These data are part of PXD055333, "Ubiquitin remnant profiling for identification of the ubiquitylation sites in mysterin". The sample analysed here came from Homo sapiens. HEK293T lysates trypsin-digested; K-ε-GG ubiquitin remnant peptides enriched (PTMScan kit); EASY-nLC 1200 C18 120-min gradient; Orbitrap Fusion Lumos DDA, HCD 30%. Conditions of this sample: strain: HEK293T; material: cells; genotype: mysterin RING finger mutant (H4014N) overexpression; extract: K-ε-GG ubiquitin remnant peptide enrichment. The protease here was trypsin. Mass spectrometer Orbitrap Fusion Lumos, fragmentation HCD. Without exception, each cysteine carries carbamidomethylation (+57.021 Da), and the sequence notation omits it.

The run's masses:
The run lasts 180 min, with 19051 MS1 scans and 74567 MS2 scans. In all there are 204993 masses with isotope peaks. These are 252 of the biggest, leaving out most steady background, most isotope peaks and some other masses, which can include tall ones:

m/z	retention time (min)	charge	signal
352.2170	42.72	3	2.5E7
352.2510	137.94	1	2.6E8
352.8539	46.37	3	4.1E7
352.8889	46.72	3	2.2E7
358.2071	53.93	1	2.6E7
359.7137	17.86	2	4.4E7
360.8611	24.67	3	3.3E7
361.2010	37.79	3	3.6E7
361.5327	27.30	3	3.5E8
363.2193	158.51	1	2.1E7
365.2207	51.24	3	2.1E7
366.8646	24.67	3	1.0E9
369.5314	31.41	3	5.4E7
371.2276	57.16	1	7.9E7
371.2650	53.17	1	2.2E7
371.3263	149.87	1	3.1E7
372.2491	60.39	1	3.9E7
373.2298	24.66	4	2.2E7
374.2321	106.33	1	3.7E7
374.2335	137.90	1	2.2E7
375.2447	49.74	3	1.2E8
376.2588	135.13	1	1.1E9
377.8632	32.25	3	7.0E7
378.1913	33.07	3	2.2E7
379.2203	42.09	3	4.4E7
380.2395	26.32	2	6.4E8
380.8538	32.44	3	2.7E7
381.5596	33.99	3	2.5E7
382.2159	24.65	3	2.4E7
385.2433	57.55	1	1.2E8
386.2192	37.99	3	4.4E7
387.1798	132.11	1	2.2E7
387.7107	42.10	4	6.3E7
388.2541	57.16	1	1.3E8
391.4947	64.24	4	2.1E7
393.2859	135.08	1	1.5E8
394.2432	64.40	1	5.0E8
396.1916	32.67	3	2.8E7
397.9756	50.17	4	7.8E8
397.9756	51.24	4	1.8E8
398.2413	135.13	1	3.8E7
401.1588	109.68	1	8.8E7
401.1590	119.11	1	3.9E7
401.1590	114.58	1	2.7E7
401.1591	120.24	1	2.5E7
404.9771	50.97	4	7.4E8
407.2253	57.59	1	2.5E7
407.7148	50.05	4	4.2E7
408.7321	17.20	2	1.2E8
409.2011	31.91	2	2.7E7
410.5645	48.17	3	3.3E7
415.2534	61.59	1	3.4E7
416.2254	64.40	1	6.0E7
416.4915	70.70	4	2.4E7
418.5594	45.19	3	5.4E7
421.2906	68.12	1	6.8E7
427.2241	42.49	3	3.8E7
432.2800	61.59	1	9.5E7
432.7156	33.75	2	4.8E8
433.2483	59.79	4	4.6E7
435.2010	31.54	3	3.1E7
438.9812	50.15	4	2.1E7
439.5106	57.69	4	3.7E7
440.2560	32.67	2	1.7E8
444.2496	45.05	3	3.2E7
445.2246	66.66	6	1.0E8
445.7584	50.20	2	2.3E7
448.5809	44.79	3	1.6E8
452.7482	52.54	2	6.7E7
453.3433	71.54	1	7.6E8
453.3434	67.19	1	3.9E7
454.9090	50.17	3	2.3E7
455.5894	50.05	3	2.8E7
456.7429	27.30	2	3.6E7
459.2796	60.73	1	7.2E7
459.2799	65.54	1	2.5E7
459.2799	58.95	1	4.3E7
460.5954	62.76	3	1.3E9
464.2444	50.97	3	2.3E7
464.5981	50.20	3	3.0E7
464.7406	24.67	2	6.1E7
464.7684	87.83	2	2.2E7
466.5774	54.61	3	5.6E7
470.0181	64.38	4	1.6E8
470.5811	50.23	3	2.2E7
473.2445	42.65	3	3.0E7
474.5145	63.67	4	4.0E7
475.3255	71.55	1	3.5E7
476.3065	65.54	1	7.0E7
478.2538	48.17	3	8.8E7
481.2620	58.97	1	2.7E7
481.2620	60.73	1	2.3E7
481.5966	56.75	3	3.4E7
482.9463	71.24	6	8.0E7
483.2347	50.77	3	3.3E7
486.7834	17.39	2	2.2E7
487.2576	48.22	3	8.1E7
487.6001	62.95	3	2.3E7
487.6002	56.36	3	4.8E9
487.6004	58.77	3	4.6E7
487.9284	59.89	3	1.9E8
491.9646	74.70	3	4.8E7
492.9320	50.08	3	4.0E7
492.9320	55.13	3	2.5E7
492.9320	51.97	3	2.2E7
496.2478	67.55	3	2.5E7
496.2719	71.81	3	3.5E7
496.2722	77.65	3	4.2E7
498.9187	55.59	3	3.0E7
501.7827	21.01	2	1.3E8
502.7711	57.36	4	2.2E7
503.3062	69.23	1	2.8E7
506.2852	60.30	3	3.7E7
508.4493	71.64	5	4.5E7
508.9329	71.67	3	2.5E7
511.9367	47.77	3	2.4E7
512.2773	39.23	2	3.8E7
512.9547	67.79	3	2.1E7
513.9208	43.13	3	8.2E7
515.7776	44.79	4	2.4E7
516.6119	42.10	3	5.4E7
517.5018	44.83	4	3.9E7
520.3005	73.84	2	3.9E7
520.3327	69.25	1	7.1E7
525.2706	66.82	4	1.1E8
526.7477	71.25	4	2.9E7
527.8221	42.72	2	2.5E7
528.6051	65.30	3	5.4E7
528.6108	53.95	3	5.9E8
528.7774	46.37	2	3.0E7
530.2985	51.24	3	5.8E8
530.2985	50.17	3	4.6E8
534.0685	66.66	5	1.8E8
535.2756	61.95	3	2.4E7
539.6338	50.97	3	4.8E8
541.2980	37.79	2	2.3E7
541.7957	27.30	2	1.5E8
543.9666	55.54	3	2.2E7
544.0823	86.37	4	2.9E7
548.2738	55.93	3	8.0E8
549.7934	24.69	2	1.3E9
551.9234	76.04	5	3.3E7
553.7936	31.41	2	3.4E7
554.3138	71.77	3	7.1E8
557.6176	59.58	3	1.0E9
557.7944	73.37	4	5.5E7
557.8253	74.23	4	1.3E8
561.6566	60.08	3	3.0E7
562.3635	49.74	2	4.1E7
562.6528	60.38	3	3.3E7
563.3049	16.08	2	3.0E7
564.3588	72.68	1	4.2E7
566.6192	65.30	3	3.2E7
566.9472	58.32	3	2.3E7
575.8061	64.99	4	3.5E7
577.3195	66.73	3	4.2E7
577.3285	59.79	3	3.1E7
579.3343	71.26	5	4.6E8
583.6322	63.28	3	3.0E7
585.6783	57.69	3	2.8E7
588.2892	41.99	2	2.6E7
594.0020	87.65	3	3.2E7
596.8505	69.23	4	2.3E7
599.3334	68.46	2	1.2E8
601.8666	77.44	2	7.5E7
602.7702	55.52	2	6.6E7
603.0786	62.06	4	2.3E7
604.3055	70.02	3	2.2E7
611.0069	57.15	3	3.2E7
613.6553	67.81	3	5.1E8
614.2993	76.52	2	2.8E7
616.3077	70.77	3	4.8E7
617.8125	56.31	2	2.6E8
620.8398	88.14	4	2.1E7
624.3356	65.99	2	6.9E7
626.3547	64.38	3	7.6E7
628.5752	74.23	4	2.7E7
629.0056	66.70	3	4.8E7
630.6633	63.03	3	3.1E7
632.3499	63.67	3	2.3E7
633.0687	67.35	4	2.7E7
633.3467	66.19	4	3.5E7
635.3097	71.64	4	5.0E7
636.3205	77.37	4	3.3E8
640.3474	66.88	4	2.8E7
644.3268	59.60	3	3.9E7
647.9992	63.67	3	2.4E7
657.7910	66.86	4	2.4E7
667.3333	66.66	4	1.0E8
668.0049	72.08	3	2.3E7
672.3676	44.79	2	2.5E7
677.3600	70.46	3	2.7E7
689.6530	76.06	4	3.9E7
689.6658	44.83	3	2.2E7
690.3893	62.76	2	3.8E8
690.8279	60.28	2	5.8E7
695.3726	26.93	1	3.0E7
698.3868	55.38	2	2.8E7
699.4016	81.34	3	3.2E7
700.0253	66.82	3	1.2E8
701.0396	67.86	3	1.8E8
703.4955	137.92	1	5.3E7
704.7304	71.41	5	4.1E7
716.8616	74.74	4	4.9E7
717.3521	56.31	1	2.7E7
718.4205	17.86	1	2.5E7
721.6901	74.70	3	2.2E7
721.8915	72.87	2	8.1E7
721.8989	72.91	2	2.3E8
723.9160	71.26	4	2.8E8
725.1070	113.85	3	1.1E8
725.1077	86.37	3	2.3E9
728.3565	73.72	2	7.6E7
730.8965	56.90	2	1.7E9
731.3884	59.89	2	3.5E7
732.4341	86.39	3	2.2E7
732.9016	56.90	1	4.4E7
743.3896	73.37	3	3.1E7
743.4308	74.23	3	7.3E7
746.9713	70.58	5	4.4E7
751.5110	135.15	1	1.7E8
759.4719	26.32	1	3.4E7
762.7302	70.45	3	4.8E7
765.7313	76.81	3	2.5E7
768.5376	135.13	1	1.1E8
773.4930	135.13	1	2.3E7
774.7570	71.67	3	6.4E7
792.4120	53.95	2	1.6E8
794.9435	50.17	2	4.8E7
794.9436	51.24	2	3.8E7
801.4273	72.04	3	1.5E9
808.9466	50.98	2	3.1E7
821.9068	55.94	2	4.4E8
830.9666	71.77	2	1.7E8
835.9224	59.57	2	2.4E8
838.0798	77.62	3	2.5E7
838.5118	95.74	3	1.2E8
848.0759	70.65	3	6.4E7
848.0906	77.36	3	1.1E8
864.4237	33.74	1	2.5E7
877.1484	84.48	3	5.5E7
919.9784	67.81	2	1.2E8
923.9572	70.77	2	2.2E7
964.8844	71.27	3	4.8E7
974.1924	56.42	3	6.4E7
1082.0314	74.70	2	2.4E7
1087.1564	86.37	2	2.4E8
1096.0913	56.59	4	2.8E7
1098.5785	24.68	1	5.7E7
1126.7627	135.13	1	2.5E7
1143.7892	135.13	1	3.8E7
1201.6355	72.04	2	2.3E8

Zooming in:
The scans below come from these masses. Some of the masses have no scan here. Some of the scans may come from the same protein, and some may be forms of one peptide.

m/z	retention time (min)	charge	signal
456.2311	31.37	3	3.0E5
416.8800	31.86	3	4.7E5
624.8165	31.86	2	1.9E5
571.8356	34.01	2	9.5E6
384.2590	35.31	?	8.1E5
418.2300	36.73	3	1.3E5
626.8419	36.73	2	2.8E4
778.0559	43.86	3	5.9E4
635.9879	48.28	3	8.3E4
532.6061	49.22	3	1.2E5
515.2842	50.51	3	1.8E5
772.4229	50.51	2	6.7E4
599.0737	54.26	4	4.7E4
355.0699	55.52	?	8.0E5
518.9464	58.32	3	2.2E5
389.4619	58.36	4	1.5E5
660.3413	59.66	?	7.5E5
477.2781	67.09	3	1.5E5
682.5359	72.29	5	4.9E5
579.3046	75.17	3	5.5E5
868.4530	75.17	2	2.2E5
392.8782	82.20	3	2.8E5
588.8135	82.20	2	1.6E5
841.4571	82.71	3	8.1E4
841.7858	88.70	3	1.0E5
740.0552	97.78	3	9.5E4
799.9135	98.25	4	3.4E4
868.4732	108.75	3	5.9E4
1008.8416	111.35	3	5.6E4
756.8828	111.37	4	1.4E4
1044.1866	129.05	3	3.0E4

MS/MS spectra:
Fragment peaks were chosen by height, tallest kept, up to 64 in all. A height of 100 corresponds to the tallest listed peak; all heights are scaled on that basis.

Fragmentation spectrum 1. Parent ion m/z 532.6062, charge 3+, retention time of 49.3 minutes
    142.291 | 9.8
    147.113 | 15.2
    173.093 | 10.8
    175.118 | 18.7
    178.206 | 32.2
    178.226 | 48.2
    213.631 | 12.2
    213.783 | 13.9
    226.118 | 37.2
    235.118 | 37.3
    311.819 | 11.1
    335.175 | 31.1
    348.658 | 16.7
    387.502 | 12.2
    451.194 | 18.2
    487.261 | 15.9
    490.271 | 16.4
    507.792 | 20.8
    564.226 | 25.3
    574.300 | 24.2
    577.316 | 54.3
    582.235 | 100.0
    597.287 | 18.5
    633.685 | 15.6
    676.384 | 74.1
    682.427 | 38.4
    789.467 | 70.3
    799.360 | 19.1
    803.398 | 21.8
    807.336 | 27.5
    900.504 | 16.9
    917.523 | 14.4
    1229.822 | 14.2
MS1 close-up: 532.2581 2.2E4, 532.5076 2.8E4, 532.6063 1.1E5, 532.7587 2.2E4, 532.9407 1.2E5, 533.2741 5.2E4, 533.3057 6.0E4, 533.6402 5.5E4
Likeliest peptide: HPSEMPQLVK[+114.0429]GMK (prob. 99%)
Source protein: Elongation factor-like GTPase 1 (EFL1, Q7Z2Z2)
Assignments:
147.113  y1+
226.118  internal PQ
235.118  b2+
335.175  y3+
451.194  b4+
507.792  y8++
564.226  b5-H2O+
577.316  y4+
582.235  b5+
676.384  y5+
789.467  y6+
900.504  y7-NH3+
917.523  y7+

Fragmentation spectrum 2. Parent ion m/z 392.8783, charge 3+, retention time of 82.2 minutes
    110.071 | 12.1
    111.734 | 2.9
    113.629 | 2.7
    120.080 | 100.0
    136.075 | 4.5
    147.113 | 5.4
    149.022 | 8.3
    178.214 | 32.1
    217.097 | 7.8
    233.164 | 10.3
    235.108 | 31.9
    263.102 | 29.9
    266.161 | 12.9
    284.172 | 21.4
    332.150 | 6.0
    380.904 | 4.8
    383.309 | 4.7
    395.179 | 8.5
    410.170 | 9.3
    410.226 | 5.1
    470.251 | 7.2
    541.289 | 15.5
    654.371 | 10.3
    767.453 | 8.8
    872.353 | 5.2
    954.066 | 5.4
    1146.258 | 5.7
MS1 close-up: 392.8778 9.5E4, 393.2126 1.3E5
Likeliest peptide: FDFLLAWHK (prob. 99%)
Source protein: Ribonuclease P protein subunit p40 (RPP40, O75818)
Assignments:
110.071  immonium H
120.080  immonium F
147.113  y1+
235.108  a2+
263.102  b2+
266.161  y2-H2O+
284.172  y2+
395.179  internal AWH
410.170  b3+
470.251  y3+
541.289  y4+
654.371  y5+
767.453  y6+

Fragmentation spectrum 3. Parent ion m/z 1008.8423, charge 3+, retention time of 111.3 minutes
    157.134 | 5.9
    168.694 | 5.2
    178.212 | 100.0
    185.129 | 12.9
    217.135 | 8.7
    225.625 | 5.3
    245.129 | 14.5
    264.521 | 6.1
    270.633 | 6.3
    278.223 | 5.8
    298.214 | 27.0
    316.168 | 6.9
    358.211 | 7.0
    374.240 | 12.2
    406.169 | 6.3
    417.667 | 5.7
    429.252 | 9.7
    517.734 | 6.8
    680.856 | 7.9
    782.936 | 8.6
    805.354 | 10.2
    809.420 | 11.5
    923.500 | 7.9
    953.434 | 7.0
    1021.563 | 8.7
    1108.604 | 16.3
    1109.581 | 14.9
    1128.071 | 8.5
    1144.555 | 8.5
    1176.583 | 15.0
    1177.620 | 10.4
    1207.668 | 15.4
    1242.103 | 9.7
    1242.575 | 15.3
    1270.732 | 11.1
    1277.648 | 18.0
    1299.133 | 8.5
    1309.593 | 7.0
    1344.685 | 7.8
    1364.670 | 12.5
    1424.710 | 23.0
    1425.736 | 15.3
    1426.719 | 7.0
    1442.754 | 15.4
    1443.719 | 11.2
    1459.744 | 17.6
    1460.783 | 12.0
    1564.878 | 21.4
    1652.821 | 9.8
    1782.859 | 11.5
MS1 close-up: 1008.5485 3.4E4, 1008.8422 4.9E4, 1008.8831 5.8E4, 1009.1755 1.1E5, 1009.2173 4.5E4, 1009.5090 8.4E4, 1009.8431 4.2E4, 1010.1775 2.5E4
Likeliest peptide: LALMLNDMELVEDIFTSCK[+114.0429]DVVVQK (prob. 85%); or something unlisted (prob. 15%)
Source protein: 26S proteasome non-ATPase regulatory subunit 2 (PSMD2, Q13200)
Assignments:
157.134  a2+
185.129  b2+
298.214  b3+
316.168  internal ALM
374.240  y3+
429.252  b4+
1144.555  b10+
1176.583  y9+
1242.103  y20++
1277.648  y10+
1424.710  y11+
1652.821  y13+

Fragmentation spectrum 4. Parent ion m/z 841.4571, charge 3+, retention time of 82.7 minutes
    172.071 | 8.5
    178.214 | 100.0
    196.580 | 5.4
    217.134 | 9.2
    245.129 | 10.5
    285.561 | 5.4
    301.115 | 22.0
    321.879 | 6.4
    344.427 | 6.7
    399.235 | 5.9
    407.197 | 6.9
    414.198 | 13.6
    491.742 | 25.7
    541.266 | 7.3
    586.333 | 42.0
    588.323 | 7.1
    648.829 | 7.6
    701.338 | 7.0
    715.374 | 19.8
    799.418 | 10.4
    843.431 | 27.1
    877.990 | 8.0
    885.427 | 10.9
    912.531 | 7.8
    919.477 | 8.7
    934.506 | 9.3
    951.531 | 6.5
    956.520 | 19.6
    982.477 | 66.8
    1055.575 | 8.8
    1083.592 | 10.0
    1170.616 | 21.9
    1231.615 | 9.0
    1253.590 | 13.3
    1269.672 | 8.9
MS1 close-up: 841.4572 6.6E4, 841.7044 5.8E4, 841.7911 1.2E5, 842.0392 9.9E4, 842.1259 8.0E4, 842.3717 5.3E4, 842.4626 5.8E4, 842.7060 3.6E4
Likeliest peptide: NGEILQISVGK[+114.0429]VDVIQEPGLSGR (prob. 99%)
Source protein: Thioredoxin-related transmembrane protein 4 (TMX4, Q9H1E5)
Assignments:
172.071  b2+
301.115  b3+
399.235  internal VGK[+114.0429]
414.198  b4+
586.333  y6+
715.374  y7+
843.431  y8+
877.990  y16++
934.506  y17++
956.520  y9+
1055.575  y10+
1170.616  y11+
1269.672  y12+

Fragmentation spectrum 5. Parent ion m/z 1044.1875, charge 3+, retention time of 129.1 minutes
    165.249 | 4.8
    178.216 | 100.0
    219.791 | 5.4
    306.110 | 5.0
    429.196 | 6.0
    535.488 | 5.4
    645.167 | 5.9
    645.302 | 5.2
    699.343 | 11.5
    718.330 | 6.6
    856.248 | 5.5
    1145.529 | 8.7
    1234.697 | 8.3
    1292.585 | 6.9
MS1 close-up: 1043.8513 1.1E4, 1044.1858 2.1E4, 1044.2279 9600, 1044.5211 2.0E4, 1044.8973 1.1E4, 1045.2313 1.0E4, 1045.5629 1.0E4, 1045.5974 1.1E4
Likeliest peptide: AFGTCVSHVCAVFIFYVPFIGLSM[+15.9949]VHR (prob. 55%); or something unlisted (prob. 45%)
Source protein: Olfactory receptor 51E1 (OR51E1, Q8TCB6), if the peptide is right
Assignments:
645.302  y5+

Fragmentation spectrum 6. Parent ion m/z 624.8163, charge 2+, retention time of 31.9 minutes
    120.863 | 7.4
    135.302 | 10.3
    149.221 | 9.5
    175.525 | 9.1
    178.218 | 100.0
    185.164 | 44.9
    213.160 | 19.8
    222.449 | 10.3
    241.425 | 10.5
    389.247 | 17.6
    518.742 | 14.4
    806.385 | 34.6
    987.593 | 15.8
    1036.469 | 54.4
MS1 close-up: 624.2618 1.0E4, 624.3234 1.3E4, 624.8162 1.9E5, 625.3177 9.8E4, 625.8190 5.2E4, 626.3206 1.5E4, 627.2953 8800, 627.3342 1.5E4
Likeliest peptide: LVTECEQK[+114.0429]K (prob. 80%); or LVTECEQKK[+114.0429] (prob. 10%)
The site of the modification is ambiguous.
Source protein: GA-binding protein alpha chain (GABPA, Q06546)
Assignments (best match):
185.164  a2+
213.160  b2+
389.247  y2+
518.742  y7++
806.385  y5+
1036.469  y7+

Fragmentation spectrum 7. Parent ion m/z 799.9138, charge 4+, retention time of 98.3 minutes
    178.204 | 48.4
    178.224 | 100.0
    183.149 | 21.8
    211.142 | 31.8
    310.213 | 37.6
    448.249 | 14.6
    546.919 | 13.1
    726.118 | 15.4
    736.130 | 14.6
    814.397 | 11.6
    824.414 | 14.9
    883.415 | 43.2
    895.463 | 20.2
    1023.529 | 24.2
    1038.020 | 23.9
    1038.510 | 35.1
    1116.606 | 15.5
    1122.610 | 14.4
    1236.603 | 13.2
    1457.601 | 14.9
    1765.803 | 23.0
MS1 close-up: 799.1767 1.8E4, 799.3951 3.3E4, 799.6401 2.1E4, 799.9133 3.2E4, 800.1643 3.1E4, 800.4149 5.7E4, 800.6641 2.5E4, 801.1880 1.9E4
Likeliest peptide: GAFHLAVQAQVPIVPIVMSSYQDFYCKK (prob. 60%); or something unlisted (prob. 40%)
Source protein: 1-acyl-sn-glycerol-3-phosphate acyltransferase alpha (AGPAT1, Q99943), if the peptide is right
Assignments:
310.213  internal VPI
448.249  b9++
883.415  y14++
895.463  b9+
1023.529  b10+
1038.020  y17++
1122.610  b11+
1765.803  y14+

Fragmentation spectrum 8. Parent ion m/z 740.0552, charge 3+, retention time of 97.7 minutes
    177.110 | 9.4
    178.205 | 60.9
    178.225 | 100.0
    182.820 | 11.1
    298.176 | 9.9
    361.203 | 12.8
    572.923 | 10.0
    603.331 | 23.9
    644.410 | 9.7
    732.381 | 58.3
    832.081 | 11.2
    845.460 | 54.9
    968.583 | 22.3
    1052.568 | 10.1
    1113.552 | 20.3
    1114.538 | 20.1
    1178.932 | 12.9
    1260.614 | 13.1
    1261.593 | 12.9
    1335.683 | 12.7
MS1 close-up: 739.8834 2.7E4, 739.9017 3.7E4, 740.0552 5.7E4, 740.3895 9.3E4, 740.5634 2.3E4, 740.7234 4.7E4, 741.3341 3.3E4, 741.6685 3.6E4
Likeliest peptide: LPSSVAQTVDDFLLEK[+114.0429]WR (prob. 90%)
Source protein: Centrosomal protein of 164 kDa (CEP164, Q9UPV0)
Assignments:
298.176  b3+
361.203  y2+
603.331  y3+
732.381  y4+
845.460  y5+
1113.552  b11+
1260.614  b12+
1335.683  y9+

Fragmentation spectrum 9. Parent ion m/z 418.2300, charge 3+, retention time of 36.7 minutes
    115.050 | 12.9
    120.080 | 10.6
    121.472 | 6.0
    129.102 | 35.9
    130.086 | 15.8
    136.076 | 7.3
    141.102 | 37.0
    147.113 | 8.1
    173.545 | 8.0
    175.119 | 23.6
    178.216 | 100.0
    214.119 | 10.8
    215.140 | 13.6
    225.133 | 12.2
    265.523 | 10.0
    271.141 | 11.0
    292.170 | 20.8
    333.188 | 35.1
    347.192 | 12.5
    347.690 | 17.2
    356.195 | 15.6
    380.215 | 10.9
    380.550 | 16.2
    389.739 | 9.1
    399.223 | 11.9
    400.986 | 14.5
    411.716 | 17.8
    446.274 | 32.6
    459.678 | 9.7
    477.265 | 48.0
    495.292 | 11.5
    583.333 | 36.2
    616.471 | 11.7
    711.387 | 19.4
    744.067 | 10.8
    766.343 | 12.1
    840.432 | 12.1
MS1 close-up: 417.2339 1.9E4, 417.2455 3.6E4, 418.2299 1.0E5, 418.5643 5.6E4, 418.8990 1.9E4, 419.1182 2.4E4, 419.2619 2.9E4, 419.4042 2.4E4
Likeliest peptide: GK[+114.0429]LEQHLTGR (prob. 99%)
Source protein: Elongation factor-like GTPase 1 (EFL1, Q7Z2Z2)
Assignments:
175.119  y1+
215.140  internal LT
292.170  y5++
333.188  y3+
347.192  y6-H2O++
347.690  y6-NH3++
356.195  y6++
399.223  y9+++
411.716  y7-H2O++
446.274  y4+
477.265  y8++
583.333  y5+
711.387  y6+
840.432  y7+

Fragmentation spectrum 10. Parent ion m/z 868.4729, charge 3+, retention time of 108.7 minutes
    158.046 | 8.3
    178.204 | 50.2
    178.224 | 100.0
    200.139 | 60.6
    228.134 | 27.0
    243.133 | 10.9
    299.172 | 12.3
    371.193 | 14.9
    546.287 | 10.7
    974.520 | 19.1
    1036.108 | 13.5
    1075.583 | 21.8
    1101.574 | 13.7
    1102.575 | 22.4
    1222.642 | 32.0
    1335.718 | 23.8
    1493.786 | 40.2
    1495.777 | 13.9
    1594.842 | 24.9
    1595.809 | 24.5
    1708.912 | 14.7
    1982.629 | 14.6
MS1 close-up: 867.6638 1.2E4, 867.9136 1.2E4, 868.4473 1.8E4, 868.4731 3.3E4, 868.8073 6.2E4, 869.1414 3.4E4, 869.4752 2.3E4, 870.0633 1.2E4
Likeliest peptide: NILEQINALTGTLFTSK[+114.0429]VLEER (prob. 90%)
Source protein: Elongation factor-like GTPase 1 (EFL1, Q7Z2Z2)
Assignments:
200.139  a2+
228.134  b2+
243.133  internal LE
299.172  internal INA
371.193  internal LEQ
546.287  y4+
974.520  y7+
1075.583  y8+
1222.642  y9+
1335.718  y10+
1493.786  y12+
1594.842  y13+

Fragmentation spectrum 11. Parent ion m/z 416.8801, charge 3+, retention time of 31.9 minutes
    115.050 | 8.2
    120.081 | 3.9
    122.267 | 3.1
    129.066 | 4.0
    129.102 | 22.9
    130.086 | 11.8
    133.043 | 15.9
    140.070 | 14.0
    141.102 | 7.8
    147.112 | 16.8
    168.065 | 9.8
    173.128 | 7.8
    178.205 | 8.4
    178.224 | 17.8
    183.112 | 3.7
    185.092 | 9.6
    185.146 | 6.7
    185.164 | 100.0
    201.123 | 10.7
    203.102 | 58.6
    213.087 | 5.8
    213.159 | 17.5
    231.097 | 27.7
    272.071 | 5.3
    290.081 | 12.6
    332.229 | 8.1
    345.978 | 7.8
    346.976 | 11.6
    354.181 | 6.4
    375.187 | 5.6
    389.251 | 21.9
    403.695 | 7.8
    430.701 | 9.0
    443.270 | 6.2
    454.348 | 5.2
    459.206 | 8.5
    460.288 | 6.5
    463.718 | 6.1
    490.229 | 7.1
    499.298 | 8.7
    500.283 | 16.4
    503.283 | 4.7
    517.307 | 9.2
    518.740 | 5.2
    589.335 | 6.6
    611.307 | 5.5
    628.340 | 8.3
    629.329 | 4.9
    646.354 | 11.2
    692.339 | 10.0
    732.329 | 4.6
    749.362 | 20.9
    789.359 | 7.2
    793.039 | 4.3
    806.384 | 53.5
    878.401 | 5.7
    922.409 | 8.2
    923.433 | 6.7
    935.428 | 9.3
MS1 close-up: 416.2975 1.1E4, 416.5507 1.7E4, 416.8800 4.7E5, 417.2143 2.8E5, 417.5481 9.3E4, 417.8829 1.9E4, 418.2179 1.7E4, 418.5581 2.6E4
Likeliest peptide: LVTECEQK[+114.0429]K (prob. 99%)
Source protein: GA-binding protein alpha chain (GABPA, Q06546)
Assignments:
129.102  y1-H2O+
130.086  y1-NH3+
133.043  immonium C(cam)
147.112  y1+
173.128  internal VT-CO
183.112  internal VT-H2O
185.164  a2+
201.123  internal VT
203.102  internal TE-CO
213.087  internal TE-H2O
213.159  b2+
231.097  internal TE
272.071  internal EC-H2O
290.081  internal EC
389.251  y2+
403.695  y5++
459.206  y6-H2O++
499.298  y3-H2O+
500.283  y3-NH3+
517.307  y3+
518.740  y7++
628.340  y4-H2O+
629.329  y4-NH3+
646.354  y4+
732.329  b6+
789.359  y5-NH3+
806.384  y5+
935.428  y6+

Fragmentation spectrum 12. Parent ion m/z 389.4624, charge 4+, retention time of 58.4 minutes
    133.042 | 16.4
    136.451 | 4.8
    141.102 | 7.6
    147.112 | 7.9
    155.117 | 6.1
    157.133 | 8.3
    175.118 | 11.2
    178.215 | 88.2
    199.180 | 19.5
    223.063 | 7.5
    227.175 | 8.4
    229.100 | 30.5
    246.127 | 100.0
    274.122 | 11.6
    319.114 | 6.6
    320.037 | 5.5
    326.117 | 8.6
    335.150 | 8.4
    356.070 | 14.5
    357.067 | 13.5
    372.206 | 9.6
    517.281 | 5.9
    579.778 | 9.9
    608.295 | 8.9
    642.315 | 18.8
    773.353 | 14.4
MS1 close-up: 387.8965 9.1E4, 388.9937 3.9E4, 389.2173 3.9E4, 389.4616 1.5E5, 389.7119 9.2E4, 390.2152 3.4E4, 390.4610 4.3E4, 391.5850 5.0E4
Likeliest peptide: LLLAEK[+114.0429]MGHLCR (prob. 99%)
Source protein: Vacuolar protein-sorting-associated protein 36 (VPS36, Q86VN1)
Assignments:
133.042  immonium C(cam)
175.118  y1+
199.180  a2+
227.175  b2+
335.150  y2+
608.295  y9++
642.315  y5+
773.353  y6+

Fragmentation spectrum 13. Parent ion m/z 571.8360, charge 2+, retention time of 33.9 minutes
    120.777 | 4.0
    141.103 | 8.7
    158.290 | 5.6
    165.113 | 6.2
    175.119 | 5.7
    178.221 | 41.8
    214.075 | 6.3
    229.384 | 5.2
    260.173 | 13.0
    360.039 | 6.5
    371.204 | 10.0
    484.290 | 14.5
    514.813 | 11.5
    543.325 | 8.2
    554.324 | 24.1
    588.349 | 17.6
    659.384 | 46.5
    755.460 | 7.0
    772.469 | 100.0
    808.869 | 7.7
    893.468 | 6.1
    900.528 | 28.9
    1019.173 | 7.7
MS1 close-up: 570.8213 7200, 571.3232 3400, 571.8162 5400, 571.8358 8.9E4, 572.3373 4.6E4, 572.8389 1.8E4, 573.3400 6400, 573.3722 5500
Likeliest peptide: QK[+114.0429]IRDQLK (prob. 65%); or something unlisted (prob. 35%)
Source protein: Septin-1 (SEPTIN1, Q8WYJ6), if the peptide is right
Assignments:
371.204  b2+
484.290  b3+
659.384  y5+
772.469  y6+

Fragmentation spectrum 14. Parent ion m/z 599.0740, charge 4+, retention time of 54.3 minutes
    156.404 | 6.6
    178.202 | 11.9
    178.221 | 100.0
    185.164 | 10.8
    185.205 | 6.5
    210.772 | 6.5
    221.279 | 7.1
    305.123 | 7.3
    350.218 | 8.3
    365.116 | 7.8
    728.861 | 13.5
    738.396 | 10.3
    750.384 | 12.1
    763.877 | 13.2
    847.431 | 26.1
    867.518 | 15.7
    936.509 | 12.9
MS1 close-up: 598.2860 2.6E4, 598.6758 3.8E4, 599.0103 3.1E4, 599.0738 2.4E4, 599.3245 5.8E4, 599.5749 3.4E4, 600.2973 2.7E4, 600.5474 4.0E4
Likeliest peptide: IVVHLHPAPPNK[+114.0429]EPGPFQSSK (prob. 60%); or something unlisted (prob. 40%)
Source protein: Vacuolar protein-sorting-associated protein 36 (VPS36, Q86VN1), if the peptide is right
Assignments:
185.164  a2+
350.218  b6++
750.384  y7+
763.877  y13++
847.431  y8+
867.518  b8+

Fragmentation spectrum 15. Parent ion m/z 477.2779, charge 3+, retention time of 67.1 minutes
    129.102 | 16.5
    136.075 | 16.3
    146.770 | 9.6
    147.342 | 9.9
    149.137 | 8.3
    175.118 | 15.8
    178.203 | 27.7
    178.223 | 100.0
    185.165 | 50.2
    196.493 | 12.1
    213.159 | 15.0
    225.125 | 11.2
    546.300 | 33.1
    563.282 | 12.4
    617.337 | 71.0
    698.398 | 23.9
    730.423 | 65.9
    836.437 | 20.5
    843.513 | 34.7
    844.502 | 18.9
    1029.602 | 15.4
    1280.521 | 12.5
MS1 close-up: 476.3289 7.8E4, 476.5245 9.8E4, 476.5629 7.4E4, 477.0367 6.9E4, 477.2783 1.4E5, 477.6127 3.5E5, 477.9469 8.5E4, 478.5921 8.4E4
Likeliest peptide: LVGMSVLLAK[+114.0429]ER (prob. 99%)
Source protein: Vacuolar protein-sorting-associated protein 36 (VPS36, Q86VN1)
Assignments:
175.118  y1+
185.165  a2+
213.159  b2+
546.300  y3+
617.337  y4+
730.423  y5+
843.513  y6+
1029.602  y8+

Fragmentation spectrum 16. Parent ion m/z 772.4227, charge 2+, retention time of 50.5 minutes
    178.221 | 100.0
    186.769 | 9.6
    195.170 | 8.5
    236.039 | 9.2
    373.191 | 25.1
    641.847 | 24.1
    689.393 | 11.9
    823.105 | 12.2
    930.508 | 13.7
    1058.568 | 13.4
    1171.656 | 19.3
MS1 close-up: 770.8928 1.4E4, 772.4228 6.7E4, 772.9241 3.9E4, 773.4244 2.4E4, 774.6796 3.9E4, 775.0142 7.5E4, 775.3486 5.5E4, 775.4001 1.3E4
Likeliest peptide: MIQLQK[+114.0429]NTANIR (prob. 90%)
Source protein: Elongation factor-like GTPase 1 (EFL1, Q7Z2Z2)
Assignments:
373.191  b3+
641.847  y10-NH3++
930.508  y7+
1058.568  y8+
1171.656  y9+

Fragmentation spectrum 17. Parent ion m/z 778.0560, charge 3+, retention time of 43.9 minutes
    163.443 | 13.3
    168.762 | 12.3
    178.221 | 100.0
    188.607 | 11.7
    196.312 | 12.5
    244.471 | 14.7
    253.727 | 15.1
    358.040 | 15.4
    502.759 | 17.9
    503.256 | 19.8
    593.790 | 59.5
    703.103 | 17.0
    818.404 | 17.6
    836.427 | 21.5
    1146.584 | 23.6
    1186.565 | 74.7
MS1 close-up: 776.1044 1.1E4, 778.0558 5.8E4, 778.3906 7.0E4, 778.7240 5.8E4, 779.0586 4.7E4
Likeliest peptide: APVQPQQSPAAAPGGTDEK[+114.0429]PSGK (prob. 30%); or APVQPQQSPAAAPGGTDEKPSGK[+114.0429] (prob. 25%); or something unlisted (prob. 45%)
The site of the modification is ambiguous.
Source protein: 26S proteasome non-ATPase regulatory subunit 2 (PSMD2, Q13200), if the peptide is right
Assignments (best match):
593.790  y11++
818.404  b8-H2O+
836.427  b8+
1146.584  b12+
1186.565  y11+

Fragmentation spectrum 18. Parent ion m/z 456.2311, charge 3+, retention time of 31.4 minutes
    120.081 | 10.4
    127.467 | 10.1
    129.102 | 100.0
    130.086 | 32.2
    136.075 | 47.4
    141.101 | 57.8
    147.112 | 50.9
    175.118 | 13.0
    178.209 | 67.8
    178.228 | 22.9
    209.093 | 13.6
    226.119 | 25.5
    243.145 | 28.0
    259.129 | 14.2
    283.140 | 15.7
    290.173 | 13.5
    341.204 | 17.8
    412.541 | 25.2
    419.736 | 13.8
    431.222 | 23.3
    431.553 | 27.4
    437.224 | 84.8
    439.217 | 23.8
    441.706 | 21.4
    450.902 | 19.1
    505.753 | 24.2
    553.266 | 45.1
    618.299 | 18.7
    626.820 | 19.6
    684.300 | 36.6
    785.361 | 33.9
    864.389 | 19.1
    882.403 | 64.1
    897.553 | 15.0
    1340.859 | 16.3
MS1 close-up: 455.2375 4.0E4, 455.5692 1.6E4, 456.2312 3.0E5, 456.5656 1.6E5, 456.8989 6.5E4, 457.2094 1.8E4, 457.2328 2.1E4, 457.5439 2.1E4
Likeliest peptide: K[+114.0429]NKPTMNYEK (prob. 65%); or KNK[+114.0429]PTMNYEK (prob. 35%)
The site of the modification is ambiguous.
Source protein: GA-binding protein alpha chain (GABPA, Q06546)
Assignments (best match):
129.102  y1-H2O+
130.086  y1-NH3+
136.075  immonium Y
147.112  y1+
243.145  b3++
259.129  y2-NH3+
439.217  y3+
441.706  y7++
505.753  y8++
553.266  y4+
684.300  y5+
785.361  y6+
864.389  y7-H2O+
882.403  y7+

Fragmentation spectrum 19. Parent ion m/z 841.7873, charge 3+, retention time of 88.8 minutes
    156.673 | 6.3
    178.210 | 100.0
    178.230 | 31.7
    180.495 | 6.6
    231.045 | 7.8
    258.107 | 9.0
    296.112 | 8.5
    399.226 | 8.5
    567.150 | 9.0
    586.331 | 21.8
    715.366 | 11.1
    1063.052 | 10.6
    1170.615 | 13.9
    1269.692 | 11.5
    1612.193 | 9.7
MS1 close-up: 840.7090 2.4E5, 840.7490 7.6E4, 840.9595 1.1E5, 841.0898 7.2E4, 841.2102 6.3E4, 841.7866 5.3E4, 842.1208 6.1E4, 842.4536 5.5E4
Against scan 4, the neutral mass is about 0.99 Da heavier. The peaks in common include that scan's y6+, y7+, y11+ and y12+.
Likeliest peptide: N[+0.9840]GEILQISVGK[+114.0429]VDVIQEPGLSGR (prob. 50%); or NGEILQISVGK[+114.0429]VDVIQEPGLSGR with an M+1 precursor (prob. 5%); or something unlisted (prob. 45%)
The 1 Da shift has two readings: isotope or deamidation.
Source protein: Thioredoxin-related transmembrane protein 4 (TMX4, Q9H1E5), if the peptide is right
Assignments (best match):
586.331  y6+
715.366  y7+
1170.615  y11+
1269.692  y12+

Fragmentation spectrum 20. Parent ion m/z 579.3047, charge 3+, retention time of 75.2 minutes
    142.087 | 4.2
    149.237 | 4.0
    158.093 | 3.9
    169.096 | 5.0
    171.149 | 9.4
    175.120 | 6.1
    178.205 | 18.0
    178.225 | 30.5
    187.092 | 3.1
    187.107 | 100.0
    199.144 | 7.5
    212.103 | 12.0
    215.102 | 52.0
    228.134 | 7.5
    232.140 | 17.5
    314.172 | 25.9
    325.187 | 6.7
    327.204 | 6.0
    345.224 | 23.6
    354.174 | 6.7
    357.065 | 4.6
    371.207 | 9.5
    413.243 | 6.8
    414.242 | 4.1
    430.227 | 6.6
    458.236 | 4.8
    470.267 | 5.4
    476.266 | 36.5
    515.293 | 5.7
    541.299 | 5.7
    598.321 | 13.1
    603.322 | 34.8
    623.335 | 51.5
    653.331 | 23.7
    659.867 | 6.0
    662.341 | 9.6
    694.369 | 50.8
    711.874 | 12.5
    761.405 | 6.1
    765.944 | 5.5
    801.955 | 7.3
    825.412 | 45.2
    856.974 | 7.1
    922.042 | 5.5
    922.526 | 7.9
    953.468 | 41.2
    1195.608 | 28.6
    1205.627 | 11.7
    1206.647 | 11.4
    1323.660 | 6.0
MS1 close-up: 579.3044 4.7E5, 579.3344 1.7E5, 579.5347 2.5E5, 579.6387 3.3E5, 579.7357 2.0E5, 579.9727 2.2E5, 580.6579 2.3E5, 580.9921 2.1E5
Likeliest peptide: DVVVQK[+114.0429]QMAFMLGR (prob. 99%)
Source protein: 26S proteasome non-ATPase regulatory subunit 2 (PSMD2, Q13200)
Assignments:
158.093  y1-NH3+
171.149  internal VV-CO
175.120  y1+
187.107  a2+
199.144  internal VV
215.102  b2+
228.134  internal VQ
232.140  y2+
314.172  b3+
327.204  internal VVQ
345.224  y3+
371.207  internal QK[+114.0429]
413.243  b4+
476.266  y4+
541.299  b5+
623.335  y5+
662.341  y10++
694.369  y6+
711.874  y11++
761.405  y12++
825.412  y7+
953.468  y8+
1195.608  y9+
1323.660  y10+

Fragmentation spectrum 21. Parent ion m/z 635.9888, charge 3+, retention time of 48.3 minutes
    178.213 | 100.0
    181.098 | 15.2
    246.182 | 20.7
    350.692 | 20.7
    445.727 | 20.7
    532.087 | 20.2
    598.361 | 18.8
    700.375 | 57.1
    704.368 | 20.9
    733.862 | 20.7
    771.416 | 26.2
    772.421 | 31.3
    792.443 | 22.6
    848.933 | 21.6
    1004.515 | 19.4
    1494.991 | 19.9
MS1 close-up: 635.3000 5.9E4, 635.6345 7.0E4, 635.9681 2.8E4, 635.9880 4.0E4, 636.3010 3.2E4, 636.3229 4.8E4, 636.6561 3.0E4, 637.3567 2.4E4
Likeliest peptide: LK[+114.0429]EIYENMAPGENKR (prob. 90%)
Source protein: 26S proteasome non-ATPase regulatory subunit 2 (PSMD2, Q13200)
Assignments:
350.692  y6++
445.727  b6++
598.361  b4+
700.375  y6+
771.416  y7+
1004.515  b7+

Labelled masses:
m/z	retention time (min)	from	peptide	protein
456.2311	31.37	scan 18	K[+114.0429]NKPTMNYEK (site uncertain)	GABPA
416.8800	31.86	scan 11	LVTECEQK[+114.0429]K	GABPA
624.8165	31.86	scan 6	LVTECEQK[+114.0429]K (site uncertain)	GABPA
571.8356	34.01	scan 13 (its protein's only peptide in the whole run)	QK[+114.0429]IRDQLK (uncertain)	SEPTIN1, if the peptide is right (rests on one peptide)
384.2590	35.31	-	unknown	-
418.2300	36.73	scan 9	GK[+114.0429]LEQHLTGR	EFL1
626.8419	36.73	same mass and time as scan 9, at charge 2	GK[+114.0429]LEQHLTGR	EFL1
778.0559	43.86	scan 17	APVQPQQSPAAAPGGTDEK[+114.0429]PSGK (only a guess)	PSMD2, if the peptide is right
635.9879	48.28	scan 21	LK[+114.0429]EIYENMAPGENKR	PSMD2
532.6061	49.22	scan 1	HPSEMPQLVK[+114.0429]GMK	EFL1
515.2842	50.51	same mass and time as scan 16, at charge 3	MIQLQK[+114.0429]NTANIR	EFL1
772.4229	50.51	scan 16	MIQLQK[+114.0429]NTANIR	EFL1
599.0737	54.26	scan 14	IVVHLHPAPPNK[+114.0429]EPGPFQSSK (uncertain)	VPS36, if the peptide is right
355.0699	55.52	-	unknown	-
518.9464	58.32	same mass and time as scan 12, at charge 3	LLLAEK[+114.0429]MGHLCR	VPS36
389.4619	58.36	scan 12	LLLAEK[+114.0429]MGHLCR	VPS36
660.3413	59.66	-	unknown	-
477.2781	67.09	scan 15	LVGMSVLLAK[+114.0429]ER	VPS36
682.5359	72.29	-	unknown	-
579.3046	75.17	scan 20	DVVVQK[+114.0429]QMAFMLGR	PSMD2
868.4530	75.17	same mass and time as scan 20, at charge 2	DVVVQK[+114.0429]QMAFMLGR	PSMD2
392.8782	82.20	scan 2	FDFLLAWHK	RPP40
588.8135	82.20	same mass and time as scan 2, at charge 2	FDFLLAWHK	RPP40
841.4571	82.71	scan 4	NGEILQISVGK[+114.0429]VDVIQEPGLSGR	TMX4
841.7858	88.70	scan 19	N[+0.9840]GEILQISVGK[+114.0429]VDVIQEPGLSGR (uncertain)	TMX4, if the peptide is right
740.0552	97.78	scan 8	LPSSVAQTVDDFLLEK[+114.0429]WR	CEP164
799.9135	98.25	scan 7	GAFHLAVQAQVPIVPIVMSSYQDFYCKK (uncertain)	AGPAT1, if the peptide is right
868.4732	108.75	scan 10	NILEQINALTGTLFTSK[+114.0429]VLEER	EFL1
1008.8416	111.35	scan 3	LALMLNDMELVEDIFTSCK[+114.0429]DVVVQK	PSMD2
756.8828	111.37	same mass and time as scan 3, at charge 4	LALMLNDMELVEDIFTSCK[+114.0429]DVVVQK	PSMD2
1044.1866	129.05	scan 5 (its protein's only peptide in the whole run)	AFGTCVSHVCAVFIFYVPFIGLSM[+15.9949]VHR (uncertain)	OR51E1, if the peptide is right (rests on one peptide)

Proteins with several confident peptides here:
- Scans 1, 9, 10 and 16: 4 peptides of Elongation factor-like GTPase 1 (EFL1, Q7Z2Z2). These scans cover residues 9-20, 168-189, 626-638 and 805-814 of its 1120 residues.
- Scans 3, 20 and 21: 3 peptides of 26S proteasome non-ATPase regulatory subunit 2 (PSMD2, Q13200). These scans cover residues 106-120 and 268-300 of its 908 residues. Scan 17 may belong here too.
- Scans 6, 11 and 18: 2 peptides of GA-binding protein alpha chain (GABPA, Q06546). These scans cover residues 364-373 and 417-425 of its 454 residues.
- Scans 12 and 15: 2 peptides of Vacuolar protein-sorting-associated protein 36 (VPS36, Q86VN1). These scans cover residues 345-368 of its 386 residues. Scan 14 may belong here too.